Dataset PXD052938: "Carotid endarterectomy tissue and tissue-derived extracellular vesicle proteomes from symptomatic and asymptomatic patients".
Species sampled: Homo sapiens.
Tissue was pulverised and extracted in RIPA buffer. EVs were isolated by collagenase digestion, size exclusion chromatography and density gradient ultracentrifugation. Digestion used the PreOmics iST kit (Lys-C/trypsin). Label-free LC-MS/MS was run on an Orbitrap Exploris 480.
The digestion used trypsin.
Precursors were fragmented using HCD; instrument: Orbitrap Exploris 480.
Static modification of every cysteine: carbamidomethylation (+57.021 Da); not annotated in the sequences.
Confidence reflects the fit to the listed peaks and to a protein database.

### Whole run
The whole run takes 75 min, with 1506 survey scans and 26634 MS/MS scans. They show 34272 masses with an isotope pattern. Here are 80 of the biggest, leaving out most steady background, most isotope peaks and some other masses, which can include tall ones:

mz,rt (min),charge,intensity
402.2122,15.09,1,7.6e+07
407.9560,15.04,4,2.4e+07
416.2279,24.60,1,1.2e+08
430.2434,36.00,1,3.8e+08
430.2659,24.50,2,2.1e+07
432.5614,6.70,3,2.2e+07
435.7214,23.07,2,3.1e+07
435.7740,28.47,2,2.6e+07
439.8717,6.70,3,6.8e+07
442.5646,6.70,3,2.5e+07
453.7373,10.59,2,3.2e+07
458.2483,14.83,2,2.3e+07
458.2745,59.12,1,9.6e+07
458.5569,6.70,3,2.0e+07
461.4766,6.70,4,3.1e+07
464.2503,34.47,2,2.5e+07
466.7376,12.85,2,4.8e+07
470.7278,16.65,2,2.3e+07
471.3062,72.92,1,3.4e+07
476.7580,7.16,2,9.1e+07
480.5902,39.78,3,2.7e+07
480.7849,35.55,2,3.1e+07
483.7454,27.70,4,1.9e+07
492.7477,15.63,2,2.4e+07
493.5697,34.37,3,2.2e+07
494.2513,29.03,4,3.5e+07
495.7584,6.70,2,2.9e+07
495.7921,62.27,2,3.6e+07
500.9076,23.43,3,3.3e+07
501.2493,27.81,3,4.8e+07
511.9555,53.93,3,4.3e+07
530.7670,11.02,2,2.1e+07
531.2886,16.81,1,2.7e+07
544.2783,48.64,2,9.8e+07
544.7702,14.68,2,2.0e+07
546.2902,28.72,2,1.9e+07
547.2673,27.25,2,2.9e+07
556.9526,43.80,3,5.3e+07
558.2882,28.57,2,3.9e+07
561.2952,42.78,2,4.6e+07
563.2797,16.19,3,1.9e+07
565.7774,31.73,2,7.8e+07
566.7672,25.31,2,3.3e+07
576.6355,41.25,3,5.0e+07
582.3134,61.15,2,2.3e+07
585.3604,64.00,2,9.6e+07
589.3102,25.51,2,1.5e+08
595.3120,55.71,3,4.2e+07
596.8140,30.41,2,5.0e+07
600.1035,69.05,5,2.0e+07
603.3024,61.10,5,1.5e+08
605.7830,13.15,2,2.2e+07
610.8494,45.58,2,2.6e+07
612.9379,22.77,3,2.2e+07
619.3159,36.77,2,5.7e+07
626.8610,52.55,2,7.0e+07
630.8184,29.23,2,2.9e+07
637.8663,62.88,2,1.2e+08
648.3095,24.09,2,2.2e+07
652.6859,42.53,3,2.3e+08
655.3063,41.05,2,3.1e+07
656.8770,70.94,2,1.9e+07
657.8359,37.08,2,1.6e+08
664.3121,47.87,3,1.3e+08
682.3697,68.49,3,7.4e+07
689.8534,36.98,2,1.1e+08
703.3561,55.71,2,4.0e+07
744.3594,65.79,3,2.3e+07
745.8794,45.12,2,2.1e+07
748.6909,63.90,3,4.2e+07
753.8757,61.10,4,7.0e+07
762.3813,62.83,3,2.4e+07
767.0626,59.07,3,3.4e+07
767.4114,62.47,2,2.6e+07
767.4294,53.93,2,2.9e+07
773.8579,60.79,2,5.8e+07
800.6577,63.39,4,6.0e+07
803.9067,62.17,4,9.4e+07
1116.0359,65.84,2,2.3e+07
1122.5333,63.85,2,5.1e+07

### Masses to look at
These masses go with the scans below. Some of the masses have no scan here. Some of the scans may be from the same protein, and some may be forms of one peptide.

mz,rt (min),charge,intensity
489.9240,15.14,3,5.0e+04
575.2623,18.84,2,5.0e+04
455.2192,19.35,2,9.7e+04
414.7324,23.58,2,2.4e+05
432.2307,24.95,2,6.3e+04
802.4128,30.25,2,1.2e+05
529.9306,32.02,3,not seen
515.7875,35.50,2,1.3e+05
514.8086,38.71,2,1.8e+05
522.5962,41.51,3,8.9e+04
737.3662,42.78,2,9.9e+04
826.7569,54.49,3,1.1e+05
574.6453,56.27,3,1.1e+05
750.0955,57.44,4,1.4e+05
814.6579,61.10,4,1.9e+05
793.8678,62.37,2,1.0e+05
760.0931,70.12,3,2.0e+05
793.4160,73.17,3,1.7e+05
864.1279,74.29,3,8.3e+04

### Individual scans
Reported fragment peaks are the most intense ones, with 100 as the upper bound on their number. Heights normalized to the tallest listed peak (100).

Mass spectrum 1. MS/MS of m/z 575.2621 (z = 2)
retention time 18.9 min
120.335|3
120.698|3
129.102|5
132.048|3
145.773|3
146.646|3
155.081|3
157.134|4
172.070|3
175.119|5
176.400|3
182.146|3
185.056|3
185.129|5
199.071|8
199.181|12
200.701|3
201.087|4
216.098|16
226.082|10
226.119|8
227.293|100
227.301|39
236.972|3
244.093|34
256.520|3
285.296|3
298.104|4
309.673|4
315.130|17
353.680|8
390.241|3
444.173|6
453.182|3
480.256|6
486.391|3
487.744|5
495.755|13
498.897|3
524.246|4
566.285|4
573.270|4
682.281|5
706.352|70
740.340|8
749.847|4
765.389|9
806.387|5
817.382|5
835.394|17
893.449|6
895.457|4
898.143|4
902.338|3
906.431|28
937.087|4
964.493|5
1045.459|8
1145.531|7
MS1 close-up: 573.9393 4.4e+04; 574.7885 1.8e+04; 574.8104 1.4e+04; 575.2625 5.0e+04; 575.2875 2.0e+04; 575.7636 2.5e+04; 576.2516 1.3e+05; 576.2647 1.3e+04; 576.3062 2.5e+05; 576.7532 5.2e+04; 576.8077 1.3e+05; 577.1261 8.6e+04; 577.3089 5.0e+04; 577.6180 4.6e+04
First choice: NEAEPEFASR
How sure: 99%
Peak assignments:
y1	175.119
a2	216.098
b2-H2O	226.082
b2	244.093
b3-NH3	298.104
b3	315.130
y6^2+	353.680
b4	444.173
y4	480.256
y6	706.352
y7-H2O	817.382
y7	835.394
y8	906.431

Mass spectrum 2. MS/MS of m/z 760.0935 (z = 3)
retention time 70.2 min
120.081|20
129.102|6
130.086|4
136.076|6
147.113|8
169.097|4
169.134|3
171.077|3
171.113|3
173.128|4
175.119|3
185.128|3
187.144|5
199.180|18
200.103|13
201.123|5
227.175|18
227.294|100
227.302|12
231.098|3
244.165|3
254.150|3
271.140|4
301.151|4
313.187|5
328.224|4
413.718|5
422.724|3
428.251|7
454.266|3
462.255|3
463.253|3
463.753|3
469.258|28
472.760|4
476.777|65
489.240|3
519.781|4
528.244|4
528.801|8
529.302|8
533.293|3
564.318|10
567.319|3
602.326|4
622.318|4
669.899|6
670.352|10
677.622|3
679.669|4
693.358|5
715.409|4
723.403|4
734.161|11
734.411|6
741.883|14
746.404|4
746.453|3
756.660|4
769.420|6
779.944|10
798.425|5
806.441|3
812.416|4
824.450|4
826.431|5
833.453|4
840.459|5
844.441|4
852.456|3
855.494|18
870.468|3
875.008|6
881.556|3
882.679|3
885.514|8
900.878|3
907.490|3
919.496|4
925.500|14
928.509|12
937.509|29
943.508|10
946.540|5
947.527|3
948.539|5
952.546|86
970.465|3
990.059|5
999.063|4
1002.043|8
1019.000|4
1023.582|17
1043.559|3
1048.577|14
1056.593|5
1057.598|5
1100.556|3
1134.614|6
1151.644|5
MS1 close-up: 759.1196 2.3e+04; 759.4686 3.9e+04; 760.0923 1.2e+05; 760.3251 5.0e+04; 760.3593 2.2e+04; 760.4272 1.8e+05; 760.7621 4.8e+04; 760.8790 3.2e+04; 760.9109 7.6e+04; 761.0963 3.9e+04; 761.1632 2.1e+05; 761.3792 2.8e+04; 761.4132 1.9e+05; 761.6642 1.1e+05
First choice: LLTESVNSVIAQAPPVAQEALK
How sure: 90%
Peak assignments:
y1-H2O	129.102
y1-NH3	130.086
y1	147.113
a2	199.180
b2	227.175
internal AQA	271.140
internal SVN	301.151
internal IAQ	313.187
b3	328.224
y8^2+	428.251
y9^2+	476.777
y11-H2O^2+	567.319
internal PPVAQE	622.318
b8-H2O	826.431
b8	844.441
y8	855.494
b9-H2O	925.500
b9	943.508
y9	952.546
y10	1023.582
b10	1056.593
b10 13C	1057.598
y11-NH3	1134.614
y11	1151.644

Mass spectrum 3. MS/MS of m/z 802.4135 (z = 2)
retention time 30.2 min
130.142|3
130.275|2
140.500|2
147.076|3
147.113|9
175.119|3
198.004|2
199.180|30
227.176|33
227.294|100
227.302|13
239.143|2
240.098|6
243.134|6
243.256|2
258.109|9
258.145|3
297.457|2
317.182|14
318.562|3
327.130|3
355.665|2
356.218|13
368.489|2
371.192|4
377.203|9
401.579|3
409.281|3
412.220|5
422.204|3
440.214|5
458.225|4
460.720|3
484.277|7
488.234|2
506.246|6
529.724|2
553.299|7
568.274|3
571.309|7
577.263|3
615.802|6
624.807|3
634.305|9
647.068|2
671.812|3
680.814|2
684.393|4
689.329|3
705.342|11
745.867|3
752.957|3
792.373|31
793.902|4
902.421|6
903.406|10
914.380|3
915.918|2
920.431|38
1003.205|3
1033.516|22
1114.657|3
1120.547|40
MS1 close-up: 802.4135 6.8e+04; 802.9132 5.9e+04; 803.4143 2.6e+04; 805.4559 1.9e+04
First choice: LLEQSIQSAQETEK
How sure: 99%
Peak assignments:
y1	147.113
a2	199.180
b2	227.176
internal EQ-H2O	240.098
internal LE	243.134
internal EQ	258.109
y2-H2O	258.145
b3	356.218
internal LEQ	371.192
y3	377.203
internal LEQS	458.225
y8^2+	460.720
b4	484.277
y4-H2O	488.234
y4	506.246
b5-H2O	553.299
b5	571.309
y11-H2O^2+	615.802
y11^2+	624.807
y5	634.305
y12-NH3^2+	680.814
b6	684.393
y12^2+	689.329
y6	705.342
y13^2+	745.867
y7	792.373
precursor-NH3^2+	793.902
y8-H2O	902.421
y8-NH3	903.406
y8	920.431
y9	1033.516
y10	1120.547

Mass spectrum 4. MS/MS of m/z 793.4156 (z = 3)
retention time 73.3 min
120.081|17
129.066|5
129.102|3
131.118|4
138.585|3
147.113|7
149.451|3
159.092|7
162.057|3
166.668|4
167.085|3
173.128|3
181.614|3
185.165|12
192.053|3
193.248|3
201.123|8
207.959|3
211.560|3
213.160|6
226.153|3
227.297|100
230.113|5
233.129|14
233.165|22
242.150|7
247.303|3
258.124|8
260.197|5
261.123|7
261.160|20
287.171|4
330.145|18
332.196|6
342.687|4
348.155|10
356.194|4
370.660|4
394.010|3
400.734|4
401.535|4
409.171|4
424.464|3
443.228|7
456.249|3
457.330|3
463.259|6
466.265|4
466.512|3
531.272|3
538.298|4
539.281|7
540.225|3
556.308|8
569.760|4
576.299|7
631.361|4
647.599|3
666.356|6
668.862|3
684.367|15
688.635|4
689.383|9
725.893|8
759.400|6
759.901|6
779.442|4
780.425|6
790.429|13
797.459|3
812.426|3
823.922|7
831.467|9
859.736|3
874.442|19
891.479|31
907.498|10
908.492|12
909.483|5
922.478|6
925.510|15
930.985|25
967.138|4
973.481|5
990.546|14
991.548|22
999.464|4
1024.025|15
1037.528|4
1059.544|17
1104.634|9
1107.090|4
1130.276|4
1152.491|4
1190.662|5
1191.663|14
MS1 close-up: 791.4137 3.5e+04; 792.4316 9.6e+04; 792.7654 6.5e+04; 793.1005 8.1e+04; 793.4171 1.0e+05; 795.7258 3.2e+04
First choice: FLAWLTEAETTANVLQDATRK
How sure: 90%
Peak assignments:
imm F	120.081
y1-H2O	129.102
y1	147.113
imm W	159.092
a2	233.165
b2	261.160
b3	332.196
b5	631.361
y14^2+	759.400
y14^2+ 13C	759.901
y15^2+	823.922
y7	831.467
y16^2+	874.442
y17-NH3^2+	922.478
y17^2+	930.985
y18^2+	1024.025
y19^2+	1059.544
y20-H2O^2+	1107.090

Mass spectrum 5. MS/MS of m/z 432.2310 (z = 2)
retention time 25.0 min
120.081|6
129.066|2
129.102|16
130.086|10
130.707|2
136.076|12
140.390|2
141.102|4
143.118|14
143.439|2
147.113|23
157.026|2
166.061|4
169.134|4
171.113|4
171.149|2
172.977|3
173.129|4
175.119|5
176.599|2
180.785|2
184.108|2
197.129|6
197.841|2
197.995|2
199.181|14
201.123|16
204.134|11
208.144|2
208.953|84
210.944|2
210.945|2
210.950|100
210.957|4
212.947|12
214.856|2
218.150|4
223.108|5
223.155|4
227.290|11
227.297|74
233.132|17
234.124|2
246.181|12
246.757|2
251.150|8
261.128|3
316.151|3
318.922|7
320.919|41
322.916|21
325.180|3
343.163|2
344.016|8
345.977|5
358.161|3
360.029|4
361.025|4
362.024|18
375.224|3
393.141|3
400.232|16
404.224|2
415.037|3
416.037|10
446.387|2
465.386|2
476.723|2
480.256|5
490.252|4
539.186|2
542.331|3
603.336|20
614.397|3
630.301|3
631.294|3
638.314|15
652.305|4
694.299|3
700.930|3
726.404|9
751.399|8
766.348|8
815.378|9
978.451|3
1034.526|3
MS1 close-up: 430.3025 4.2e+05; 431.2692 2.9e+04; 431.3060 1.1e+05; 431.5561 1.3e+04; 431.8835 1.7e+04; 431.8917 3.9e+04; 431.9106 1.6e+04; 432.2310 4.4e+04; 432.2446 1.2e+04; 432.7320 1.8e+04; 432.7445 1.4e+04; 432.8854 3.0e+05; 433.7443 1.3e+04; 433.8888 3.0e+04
First choice: M[Oxidation]ILDEVK
How sure: 90%
Peak assignments:
y1-H2O	129.102
y1-NH3	130.086
y1	147.113
b2-CH4SO	197.129
a2	233.132
y2	246.181
b2	261.128
y3	375.224
precursor-CH4SO^2+	400.232
y4	490.252
y5	603.336

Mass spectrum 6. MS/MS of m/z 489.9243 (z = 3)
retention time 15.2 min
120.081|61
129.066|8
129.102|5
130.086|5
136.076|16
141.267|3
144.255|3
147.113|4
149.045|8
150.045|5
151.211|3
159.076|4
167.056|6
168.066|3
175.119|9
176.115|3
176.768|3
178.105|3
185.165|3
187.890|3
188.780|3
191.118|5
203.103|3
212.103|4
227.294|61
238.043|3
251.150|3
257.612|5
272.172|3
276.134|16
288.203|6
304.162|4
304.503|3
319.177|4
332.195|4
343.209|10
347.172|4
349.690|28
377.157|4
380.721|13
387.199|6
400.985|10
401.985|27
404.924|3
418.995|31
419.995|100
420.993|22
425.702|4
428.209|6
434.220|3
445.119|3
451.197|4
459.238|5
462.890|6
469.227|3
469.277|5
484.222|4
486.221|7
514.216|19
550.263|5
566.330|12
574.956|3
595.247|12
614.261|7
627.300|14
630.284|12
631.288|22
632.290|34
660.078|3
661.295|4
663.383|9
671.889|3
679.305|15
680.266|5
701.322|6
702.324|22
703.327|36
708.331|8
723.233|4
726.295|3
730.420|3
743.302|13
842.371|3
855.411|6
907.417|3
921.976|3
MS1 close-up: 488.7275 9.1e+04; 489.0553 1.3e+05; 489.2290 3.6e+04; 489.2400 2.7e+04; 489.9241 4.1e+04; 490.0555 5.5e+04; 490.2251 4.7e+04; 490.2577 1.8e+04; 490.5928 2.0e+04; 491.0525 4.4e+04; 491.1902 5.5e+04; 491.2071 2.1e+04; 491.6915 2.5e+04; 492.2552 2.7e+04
First choice: HAQEELPPPPPQK
How sure: 90%
Peak assignments:
y1-H2O	129.102
y1-NH3	130.086
y1	147.113
y6^2+	332.195
y7^2+	380.721
y4	469.277
y5	566.330
b5	595.247
y6	663.383
b6	708.331

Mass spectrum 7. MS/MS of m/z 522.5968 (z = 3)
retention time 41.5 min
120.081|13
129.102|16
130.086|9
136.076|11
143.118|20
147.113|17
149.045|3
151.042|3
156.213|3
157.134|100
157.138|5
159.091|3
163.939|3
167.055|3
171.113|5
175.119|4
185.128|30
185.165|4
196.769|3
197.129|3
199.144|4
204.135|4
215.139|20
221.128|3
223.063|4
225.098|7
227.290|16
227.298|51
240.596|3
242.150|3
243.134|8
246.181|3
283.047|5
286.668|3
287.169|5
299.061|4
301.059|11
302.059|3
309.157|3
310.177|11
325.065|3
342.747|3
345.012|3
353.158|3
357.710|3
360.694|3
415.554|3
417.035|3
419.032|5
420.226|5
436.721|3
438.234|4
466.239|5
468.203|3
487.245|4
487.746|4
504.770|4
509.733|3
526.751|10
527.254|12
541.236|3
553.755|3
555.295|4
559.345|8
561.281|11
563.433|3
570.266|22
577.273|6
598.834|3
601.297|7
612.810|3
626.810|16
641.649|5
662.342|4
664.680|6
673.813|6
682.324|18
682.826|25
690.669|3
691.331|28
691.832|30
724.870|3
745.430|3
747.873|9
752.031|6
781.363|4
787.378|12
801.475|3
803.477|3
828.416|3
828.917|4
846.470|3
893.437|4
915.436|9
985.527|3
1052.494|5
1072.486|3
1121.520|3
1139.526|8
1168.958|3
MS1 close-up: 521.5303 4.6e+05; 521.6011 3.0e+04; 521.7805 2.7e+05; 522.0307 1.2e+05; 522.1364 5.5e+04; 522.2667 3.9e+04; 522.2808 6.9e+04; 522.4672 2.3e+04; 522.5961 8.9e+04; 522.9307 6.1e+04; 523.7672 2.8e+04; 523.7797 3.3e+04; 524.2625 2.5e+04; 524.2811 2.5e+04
First choice: ALEISHQWYQYK
How sure: 99%
Peak assignments:
y1-H2O	129.102
y1-NH3	130.086
imm Y	136.076
y1	147.113
a2	157.134
imm W	159.091
b2	185.128
internal LE-CO	215.139
internal SH	225.098
internal LE	243.134
y2	310.177
internal SHQ	353.158
y3-H2O	420.226
y3	438.234
internal ISHQ	466.239
y7^2+	526.751
y7^2+ 13C	527.254
y8^2+	570.266
y4	601.297
y9^2+	626.810
y10-H2O^2+	682.324
y10-H2O^2+ 13C	682.826
y10^2+	691.331
y10^2+ 13C	691.832
y11^2+	747.873
y5	787.378
y6	915.436
y7	1052.494
y8-H2O	1121.520
y8	1139.526

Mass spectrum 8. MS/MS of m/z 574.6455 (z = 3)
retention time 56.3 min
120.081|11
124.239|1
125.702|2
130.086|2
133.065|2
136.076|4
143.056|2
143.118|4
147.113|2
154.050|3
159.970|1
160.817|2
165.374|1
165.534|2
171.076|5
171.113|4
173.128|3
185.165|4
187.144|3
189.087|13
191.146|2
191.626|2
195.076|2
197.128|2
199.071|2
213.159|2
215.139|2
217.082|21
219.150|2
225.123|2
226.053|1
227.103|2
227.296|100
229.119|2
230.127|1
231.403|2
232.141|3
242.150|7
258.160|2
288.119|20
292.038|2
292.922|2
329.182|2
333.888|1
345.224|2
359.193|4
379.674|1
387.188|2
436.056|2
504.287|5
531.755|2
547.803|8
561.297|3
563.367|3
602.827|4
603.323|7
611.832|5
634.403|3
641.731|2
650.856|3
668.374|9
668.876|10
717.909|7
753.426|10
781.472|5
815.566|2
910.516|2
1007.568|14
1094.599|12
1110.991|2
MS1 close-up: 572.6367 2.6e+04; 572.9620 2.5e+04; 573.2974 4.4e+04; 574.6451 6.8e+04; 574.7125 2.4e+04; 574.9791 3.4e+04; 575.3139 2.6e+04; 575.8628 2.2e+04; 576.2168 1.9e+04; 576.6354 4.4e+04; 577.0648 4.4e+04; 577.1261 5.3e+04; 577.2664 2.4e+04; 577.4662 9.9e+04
First choice: SEAVLQSPEFAIFRK
How sure: 99%
Peak assignments:
imm F	120.081
y1-NH3	130.086
internal AV-CO	143.118
y1	147.113
internal AV	171.113
internal VL-CO	185.165
a2	189.087
b2-H2O	199.071
internal VL	213.159
b2	217.082
internal PE	227.103
internal LQ	242.150
b3	288.119
internal LQS	329.182
a4	359.193
b4	387.188
y8^2+	504.287
y9^2+	547.803
y4	563.367
y10-H2O^2+	602.827
y10-NH3^2+	603.323
y10^2+	611.832
y5	634.403
y11^2+	668.374
y11^2+ 13C	668.876
y12^2+	717.909
y13^2+	753.426
y6	781.472
y7	910.516
y8	1007.568
y9	1094.599

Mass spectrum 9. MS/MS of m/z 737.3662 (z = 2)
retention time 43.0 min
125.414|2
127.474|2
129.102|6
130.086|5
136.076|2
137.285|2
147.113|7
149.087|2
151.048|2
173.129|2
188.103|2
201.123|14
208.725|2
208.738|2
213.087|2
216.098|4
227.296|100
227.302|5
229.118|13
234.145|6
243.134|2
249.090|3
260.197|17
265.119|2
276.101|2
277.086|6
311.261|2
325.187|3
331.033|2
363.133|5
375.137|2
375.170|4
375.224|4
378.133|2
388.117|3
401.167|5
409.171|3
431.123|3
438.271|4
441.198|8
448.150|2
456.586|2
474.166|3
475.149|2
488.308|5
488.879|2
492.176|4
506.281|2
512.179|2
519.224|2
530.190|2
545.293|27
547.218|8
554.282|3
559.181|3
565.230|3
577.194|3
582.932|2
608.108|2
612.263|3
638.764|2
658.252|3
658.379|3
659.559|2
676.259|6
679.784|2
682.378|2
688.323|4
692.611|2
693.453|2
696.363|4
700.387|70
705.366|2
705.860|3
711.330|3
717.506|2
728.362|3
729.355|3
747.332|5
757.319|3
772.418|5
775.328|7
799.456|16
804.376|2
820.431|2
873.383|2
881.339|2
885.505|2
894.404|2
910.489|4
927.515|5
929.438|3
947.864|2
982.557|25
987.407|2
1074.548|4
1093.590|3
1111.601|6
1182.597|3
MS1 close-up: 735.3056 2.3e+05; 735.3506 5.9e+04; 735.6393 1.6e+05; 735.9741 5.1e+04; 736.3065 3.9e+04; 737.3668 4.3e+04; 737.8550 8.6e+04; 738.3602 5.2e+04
First choice: NTM[Oxidation]EPLNIPDVSK
How sure: 99%
Peak assignments:
y1-H2O	129.102
y1-NH3	130.086
y1	147.113
a2	188.103
b2	216.098
y2	234.145
internal PLN	325.187
b3	363.133
internal TM[Oxidation]E	378.133
internal PLNI	438.271
b4-H2O	474.166
b4-NH3	475.149
b4	492.176
y5	545.293
y6	658.379
precursor-CH4SO^2+	705.366
precursor-H2O^2+	728.362
y7	772.418
y8	885.505
b8	929.438
y9	982.557
y10-H2O	1093.590
y10	1111.601

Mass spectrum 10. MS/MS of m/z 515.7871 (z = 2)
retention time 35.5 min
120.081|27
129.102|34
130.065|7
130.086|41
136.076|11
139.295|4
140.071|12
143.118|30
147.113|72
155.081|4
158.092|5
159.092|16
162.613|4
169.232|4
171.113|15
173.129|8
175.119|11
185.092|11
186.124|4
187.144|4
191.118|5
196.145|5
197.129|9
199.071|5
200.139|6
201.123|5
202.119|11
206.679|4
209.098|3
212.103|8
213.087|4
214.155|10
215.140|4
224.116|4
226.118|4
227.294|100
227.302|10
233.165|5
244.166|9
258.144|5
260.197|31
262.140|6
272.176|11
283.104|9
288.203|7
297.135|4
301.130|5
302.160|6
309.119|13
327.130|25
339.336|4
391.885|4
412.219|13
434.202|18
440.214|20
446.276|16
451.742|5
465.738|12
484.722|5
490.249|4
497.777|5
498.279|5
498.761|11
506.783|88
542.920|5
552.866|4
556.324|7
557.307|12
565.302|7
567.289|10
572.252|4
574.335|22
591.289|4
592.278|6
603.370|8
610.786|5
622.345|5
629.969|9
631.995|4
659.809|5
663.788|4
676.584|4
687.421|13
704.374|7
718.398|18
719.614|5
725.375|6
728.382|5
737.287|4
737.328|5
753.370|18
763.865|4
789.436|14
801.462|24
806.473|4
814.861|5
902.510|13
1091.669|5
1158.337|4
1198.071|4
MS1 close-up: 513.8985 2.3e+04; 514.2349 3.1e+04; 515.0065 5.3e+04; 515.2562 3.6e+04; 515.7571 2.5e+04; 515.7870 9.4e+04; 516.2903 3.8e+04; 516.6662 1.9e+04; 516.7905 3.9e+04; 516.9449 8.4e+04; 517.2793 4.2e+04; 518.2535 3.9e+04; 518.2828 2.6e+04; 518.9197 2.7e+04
First choice: QTNLQWIK
How sure: 99%
Peak assignments:
y1-H2O	129.102
y1-NH3	130.086
y1	147.113
imm W	159.092
a2	202.119
b2-H2O	212.103
b2-NH3	213.087
y2	260.197
b3-NH3	327.130
b4-NH3	440.214
y3	446.276
precursor-H2O^2+	506.783
y4-H2O	556.324
y4-NH3	557.307
b5-H2O	567.289
y4	574.335
y5	687.421
b6-H2O	753.370
y6	801.462
y7	902.510

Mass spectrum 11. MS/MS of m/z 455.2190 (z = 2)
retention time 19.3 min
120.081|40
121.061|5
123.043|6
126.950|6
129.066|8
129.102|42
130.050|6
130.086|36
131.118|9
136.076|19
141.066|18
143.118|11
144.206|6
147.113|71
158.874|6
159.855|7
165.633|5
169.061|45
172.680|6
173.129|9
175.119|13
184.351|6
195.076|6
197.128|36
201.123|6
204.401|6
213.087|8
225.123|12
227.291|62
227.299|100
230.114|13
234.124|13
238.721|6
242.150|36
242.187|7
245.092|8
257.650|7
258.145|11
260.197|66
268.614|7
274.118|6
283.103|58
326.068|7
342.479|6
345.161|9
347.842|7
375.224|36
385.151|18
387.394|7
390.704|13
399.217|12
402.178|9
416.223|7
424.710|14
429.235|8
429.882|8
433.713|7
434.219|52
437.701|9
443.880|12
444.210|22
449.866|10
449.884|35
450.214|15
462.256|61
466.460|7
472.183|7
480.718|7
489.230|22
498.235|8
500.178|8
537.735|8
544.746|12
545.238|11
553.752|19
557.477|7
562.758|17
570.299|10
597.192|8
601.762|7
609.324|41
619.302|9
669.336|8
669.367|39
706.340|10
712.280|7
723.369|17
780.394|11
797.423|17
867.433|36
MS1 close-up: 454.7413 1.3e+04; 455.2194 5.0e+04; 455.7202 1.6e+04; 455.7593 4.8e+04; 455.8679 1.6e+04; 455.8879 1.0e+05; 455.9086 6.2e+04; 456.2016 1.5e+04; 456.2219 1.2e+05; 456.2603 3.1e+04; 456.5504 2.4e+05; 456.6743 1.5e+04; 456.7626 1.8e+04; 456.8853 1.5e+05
First choice: EGNFSDLK
How sure: 99%
Peak assignments:
imm F	120.081
y1-H2O	129.102
y1-NH3	130.086
y1	147.113
b2-H2O	169.061
y2-H2O	242.187
y2	260.197
b3-H2O	283.103
y3	375.224
y4	462.256
y5	609.324
y6-NH3	706.340
y6	723.369
y7	780.394

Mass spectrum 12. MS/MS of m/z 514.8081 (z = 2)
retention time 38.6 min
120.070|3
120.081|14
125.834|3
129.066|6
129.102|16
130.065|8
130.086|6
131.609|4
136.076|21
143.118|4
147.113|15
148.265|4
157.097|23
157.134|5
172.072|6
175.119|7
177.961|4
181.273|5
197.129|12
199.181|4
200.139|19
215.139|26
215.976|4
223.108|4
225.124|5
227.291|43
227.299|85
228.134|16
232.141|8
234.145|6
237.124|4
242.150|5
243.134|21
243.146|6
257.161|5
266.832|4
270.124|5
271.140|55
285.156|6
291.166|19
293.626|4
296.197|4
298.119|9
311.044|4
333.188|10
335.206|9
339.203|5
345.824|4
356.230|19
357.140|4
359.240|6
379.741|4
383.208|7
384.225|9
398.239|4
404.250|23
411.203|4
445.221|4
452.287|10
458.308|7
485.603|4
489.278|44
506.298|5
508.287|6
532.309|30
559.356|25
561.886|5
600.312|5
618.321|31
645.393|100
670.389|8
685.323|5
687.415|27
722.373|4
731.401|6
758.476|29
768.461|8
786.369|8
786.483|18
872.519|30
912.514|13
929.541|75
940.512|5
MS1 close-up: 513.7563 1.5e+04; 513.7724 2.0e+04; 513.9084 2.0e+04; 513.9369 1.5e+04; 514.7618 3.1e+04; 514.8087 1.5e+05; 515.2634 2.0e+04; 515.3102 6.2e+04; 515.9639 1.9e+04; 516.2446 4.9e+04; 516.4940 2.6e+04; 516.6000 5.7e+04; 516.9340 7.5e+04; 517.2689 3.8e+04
First choice: VGNILQLGSK
How sure: 99%
Peak assignments:
a2	129.102
y1-NH3	130.086
y1	147.113
b2	157.097
internal GN	172.072
internal NI-CO	200.139
internal NI	228.134
y2	234.145
internal LQ	242.150
a3	243.146
b3	271.140
internal GNI	285.156
y3	291.166
a4	356.230
y7^2+	379.741
b4	384.225
internal GNIL	398.239
y4	404.250
precursor-NH3^2+	506.298
y5	532.309
y6	645.393
y7	758.476
y8	872.519
y9-NH3	912.514
y9	929.541

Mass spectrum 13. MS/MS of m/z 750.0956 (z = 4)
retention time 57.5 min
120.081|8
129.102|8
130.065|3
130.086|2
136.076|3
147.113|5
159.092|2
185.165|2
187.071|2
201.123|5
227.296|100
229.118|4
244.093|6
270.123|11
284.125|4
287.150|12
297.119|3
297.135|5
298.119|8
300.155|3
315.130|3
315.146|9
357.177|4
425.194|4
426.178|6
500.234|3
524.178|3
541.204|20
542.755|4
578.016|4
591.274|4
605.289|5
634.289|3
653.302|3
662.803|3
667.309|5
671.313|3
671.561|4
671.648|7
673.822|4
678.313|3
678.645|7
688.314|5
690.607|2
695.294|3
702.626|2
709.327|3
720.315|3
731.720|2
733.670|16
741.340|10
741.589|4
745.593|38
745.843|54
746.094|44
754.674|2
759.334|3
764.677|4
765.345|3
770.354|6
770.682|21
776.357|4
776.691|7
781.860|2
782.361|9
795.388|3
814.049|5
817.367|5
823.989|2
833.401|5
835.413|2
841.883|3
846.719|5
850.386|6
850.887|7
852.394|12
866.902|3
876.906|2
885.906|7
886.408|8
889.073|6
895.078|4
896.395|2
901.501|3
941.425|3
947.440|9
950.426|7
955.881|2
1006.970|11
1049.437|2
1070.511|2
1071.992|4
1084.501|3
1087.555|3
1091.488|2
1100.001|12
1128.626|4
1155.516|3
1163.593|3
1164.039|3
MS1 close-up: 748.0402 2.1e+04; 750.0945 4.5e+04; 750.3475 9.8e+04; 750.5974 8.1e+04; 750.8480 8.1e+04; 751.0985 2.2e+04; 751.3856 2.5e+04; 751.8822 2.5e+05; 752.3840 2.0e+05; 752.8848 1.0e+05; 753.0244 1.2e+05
First choice: QWQDLQGEIEAHTDVYHNLDENSQK
How sure: 99%
Peak assignments:
y1-H2O	129.102
y1-NH3	130.086
imm Y	136.076
y1	147.113
imm W	159.092
internal GE	187.071
internal DL-CO	201.123
internal DL	229.118
internal QD	244.093
a2	287.150
internal QGE-H2O	297.119
b2-H2O	297.135
b2-NH3	298.119
internal GEI	300.155
internal QGE	315.130
b2	315.146
internal QDL	357.177
b3-H2O	425.194
b3-NH3	426.178
b4-NH3	541.204
y9^2+	542.755
y5	605.289
b5-H2O	653.302
b5	671.313
y23^4+	671.561
y17^3+	671.648
y11^2+	673.822
b12-H2O^2+	709.327
y6	720.315
y19^3+	733.670
precursor-H2O^4+	745.593
precursor-NH3^4+	745.843
precursor-NH3^4+ 13C	746.094
y20^3+	776.357
y20^3+ 13C	776.691
y13^2+	781.860
y21^3+	814.049
b14-H2O^2+	817.367
y7	833.401
y14^2+	850.386
y14^2+ 13C	850.887
y22^3+	852.394
b15-H2O^2+	866.902
y15-H2O^2+	876.906
y15^2+	885.906
y15^2+ 13C	886.408
y23^3+	895.078
y16-H2O^2+	941.425
y8	947.440
y16^2+	950.426
y17^2+	1006.970
y9	1084.501
y19-NH3^2+	1091.488
y19^2+	1100.001
y20-NH3^2+	1155.516
y20^2+	1164.039

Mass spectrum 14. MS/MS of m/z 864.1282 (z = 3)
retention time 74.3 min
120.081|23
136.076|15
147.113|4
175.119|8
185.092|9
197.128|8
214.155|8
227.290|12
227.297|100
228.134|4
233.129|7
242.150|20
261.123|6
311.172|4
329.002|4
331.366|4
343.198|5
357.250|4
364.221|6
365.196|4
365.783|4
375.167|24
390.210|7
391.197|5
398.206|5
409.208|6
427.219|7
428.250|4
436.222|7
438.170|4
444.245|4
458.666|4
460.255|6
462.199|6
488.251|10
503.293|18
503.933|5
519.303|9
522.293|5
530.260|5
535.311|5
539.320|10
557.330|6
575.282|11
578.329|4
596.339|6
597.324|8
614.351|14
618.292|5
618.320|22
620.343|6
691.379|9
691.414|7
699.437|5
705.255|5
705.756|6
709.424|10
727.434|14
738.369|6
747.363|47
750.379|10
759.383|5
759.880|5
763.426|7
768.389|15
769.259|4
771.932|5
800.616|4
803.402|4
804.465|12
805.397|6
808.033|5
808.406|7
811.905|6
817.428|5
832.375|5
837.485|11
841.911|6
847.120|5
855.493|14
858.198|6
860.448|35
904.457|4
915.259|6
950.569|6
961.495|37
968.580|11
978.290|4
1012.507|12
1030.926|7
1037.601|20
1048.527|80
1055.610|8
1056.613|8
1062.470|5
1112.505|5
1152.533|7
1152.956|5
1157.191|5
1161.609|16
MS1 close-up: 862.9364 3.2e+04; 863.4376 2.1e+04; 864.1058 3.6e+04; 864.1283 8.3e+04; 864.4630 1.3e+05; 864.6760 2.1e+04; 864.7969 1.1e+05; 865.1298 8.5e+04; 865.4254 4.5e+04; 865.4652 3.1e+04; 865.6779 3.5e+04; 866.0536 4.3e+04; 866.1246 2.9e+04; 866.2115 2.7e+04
First choice: QLTTLGIQLSPYNLSTLEDLNTR
How sure: 99%
Peak assignments:
imm Y	136.076
y1	175.119
internal SP	185.092
a2	214.155
internal NL	228.134
internal PY-CO	233.129
b2	242.150
internal PY	261.123
b3	343.198
internal PYN	375.167
y3	390.210
internal YNL	391.197
b4-NH3	427.219
b4	444.245
internal SPYN	462.199
internal PYNL	488.251
y4	503.293
b5-H2O	539.320
b5	557.330
internal PYNLS	575.282
b6-H2O	596.339
b6-NH3	597.324
b6	614.351
y5	618.320
a7	699.437
b7-H2O	709.424
b7	727.434
y6	747.363
y13-H2O^2+	759.383
y13-NH3^2+	759.880
y13^2+	768.389
y14^2+	811.905
b8-H2O	837.485
b8	855.493
y7	860.448
b9-H2O	950.569
y8	961.495
b9	968.580
b10-H2O	1037.601
y9	1048.527
b10	1055.610
b10 13C	1056.613
y10	1161.609

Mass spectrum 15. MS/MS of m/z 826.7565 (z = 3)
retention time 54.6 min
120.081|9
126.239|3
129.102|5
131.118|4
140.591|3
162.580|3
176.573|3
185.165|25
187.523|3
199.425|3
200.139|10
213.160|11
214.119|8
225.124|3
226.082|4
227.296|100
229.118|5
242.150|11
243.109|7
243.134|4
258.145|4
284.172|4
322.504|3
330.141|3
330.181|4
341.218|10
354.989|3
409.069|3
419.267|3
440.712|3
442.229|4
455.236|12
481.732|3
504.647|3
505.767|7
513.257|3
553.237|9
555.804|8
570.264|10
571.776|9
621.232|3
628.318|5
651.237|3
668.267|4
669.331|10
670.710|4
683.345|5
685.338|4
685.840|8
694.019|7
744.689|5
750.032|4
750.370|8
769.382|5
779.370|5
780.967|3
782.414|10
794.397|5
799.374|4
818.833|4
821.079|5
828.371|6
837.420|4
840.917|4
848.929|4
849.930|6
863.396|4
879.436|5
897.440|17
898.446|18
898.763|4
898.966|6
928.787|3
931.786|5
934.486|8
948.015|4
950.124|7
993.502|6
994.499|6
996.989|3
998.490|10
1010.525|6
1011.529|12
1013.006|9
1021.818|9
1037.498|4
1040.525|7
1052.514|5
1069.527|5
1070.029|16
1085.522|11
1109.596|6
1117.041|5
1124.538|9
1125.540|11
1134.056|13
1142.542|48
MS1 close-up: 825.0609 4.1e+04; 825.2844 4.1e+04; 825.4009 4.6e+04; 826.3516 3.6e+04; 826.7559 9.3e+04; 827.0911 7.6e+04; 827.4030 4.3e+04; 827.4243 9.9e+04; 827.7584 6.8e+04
First choice: VLQNNNVDLVNIGSTDIVDGNHK
How sure: 99%
Peak assignments:
y1-H2O	129.102
a2	185.165
b2	213.160
internal IGS	258.145
y2	284.172
b3	341.218
y8-NH3^2+	440.712
internal NVDL	442.229
y4	455.236
y5-NH3	553.237
y5	570.264
y11^2+	571.776
y12^2+	628.318
y6	669.331
b6	683.345
y13^2+	685.338
b7	782.414
precursor-NH3^3+	821.079
y16^2+	848.929
b8-H2O	879.436
b8	897.440
b8 13C	898.446
b9-NH3	993.502
b9-NH3 13C	994.499
y9	998.490
b9	1010.525
y20^2+	1069.527
y10	1085.522
b10	1109.596
y11-H2O	1124.538
y11-H2O 13C	1125.540
y11	1142.542

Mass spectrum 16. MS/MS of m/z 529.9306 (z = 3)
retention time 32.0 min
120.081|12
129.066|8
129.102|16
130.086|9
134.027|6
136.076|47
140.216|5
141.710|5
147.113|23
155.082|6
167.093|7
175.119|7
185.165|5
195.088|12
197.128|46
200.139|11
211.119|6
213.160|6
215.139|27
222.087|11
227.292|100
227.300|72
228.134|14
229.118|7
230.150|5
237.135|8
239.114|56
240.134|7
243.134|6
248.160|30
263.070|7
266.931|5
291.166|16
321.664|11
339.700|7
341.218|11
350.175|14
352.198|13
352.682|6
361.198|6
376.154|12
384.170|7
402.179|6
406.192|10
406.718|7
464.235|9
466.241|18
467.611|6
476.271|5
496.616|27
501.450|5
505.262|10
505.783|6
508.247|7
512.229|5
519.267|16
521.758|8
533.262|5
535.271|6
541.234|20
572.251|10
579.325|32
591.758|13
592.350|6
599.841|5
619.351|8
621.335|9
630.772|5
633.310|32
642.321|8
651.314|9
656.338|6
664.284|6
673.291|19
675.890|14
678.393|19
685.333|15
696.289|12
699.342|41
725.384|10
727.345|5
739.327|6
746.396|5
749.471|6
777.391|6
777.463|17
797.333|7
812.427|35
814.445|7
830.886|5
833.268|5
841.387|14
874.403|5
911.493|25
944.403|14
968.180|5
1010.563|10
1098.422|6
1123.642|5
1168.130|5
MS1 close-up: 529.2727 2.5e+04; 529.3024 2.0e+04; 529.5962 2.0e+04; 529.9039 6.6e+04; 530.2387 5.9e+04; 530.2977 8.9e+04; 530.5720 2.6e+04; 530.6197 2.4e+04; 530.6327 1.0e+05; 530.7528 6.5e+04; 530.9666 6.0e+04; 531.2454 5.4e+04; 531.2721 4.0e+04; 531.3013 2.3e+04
First choice: VHM[Oxidation]ITENINASWR as its M+1 isotope
How sure: 90%
Peak assignments:
y1	175.119
b2	237.135
y2	361.198
b3	384.170
y4	519.267
y5	633.310
b6	727.345
y6	746.396
b7-CH4SO	777.391
b7	841.387

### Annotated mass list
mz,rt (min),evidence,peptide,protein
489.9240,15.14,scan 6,HAQEELPPPPPQK,DMD
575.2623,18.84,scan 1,NEAEPEFASR,DMD
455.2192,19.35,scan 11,EGNFSDLK,DMD
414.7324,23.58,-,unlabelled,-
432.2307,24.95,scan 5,M[Oxidation]ILDEVK,DMD
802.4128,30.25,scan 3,LLEQSIQSAQETEK,DMD
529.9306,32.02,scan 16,VHM[Oxidation]ITENINASWR as its M+1 isotope,DMD
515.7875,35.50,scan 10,QTNLQWIK,DMD
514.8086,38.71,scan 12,VGNILQLGSK,DMD
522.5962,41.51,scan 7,ALEISHQWYQYK,DMD
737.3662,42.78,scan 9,NTM[Oxidation]EPLNIPDVSK,PDE5A
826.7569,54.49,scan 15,VLQNNNVDLVNIGSTDIVDGNHK,DMD
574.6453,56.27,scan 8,SEAVLQSPEFAIFRK,DMD
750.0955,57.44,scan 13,QWQDLQGEIEAHTDVYHNLDENSQK,DMD
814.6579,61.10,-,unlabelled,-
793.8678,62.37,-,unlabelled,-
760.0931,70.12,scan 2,LLTESVNSVIAQAPPVAQEALK,DMD
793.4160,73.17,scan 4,FLAWLTEAETTANVLQDATRK,DMD
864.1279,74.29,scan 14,QLTTLGIQLSPYNLSTLEDLNTR,DMD

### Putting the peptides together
- Scans 1, 2, 3, 4, 5, 6, 7, 8, 10, 11, 12, 13, 14, 15 and 16: 15 peptides of Dystrophin (DMD, P11532). These scans cover residues 83-105, 396-405, 698-710, 738-760, 1117-1126, 1216-1237, 1364-1377, 1476-1482, 1872-1883, 2297-2304, 2659-2671, 2701-2721, 2737-2761 and 3001-3023 of its 3685 residues.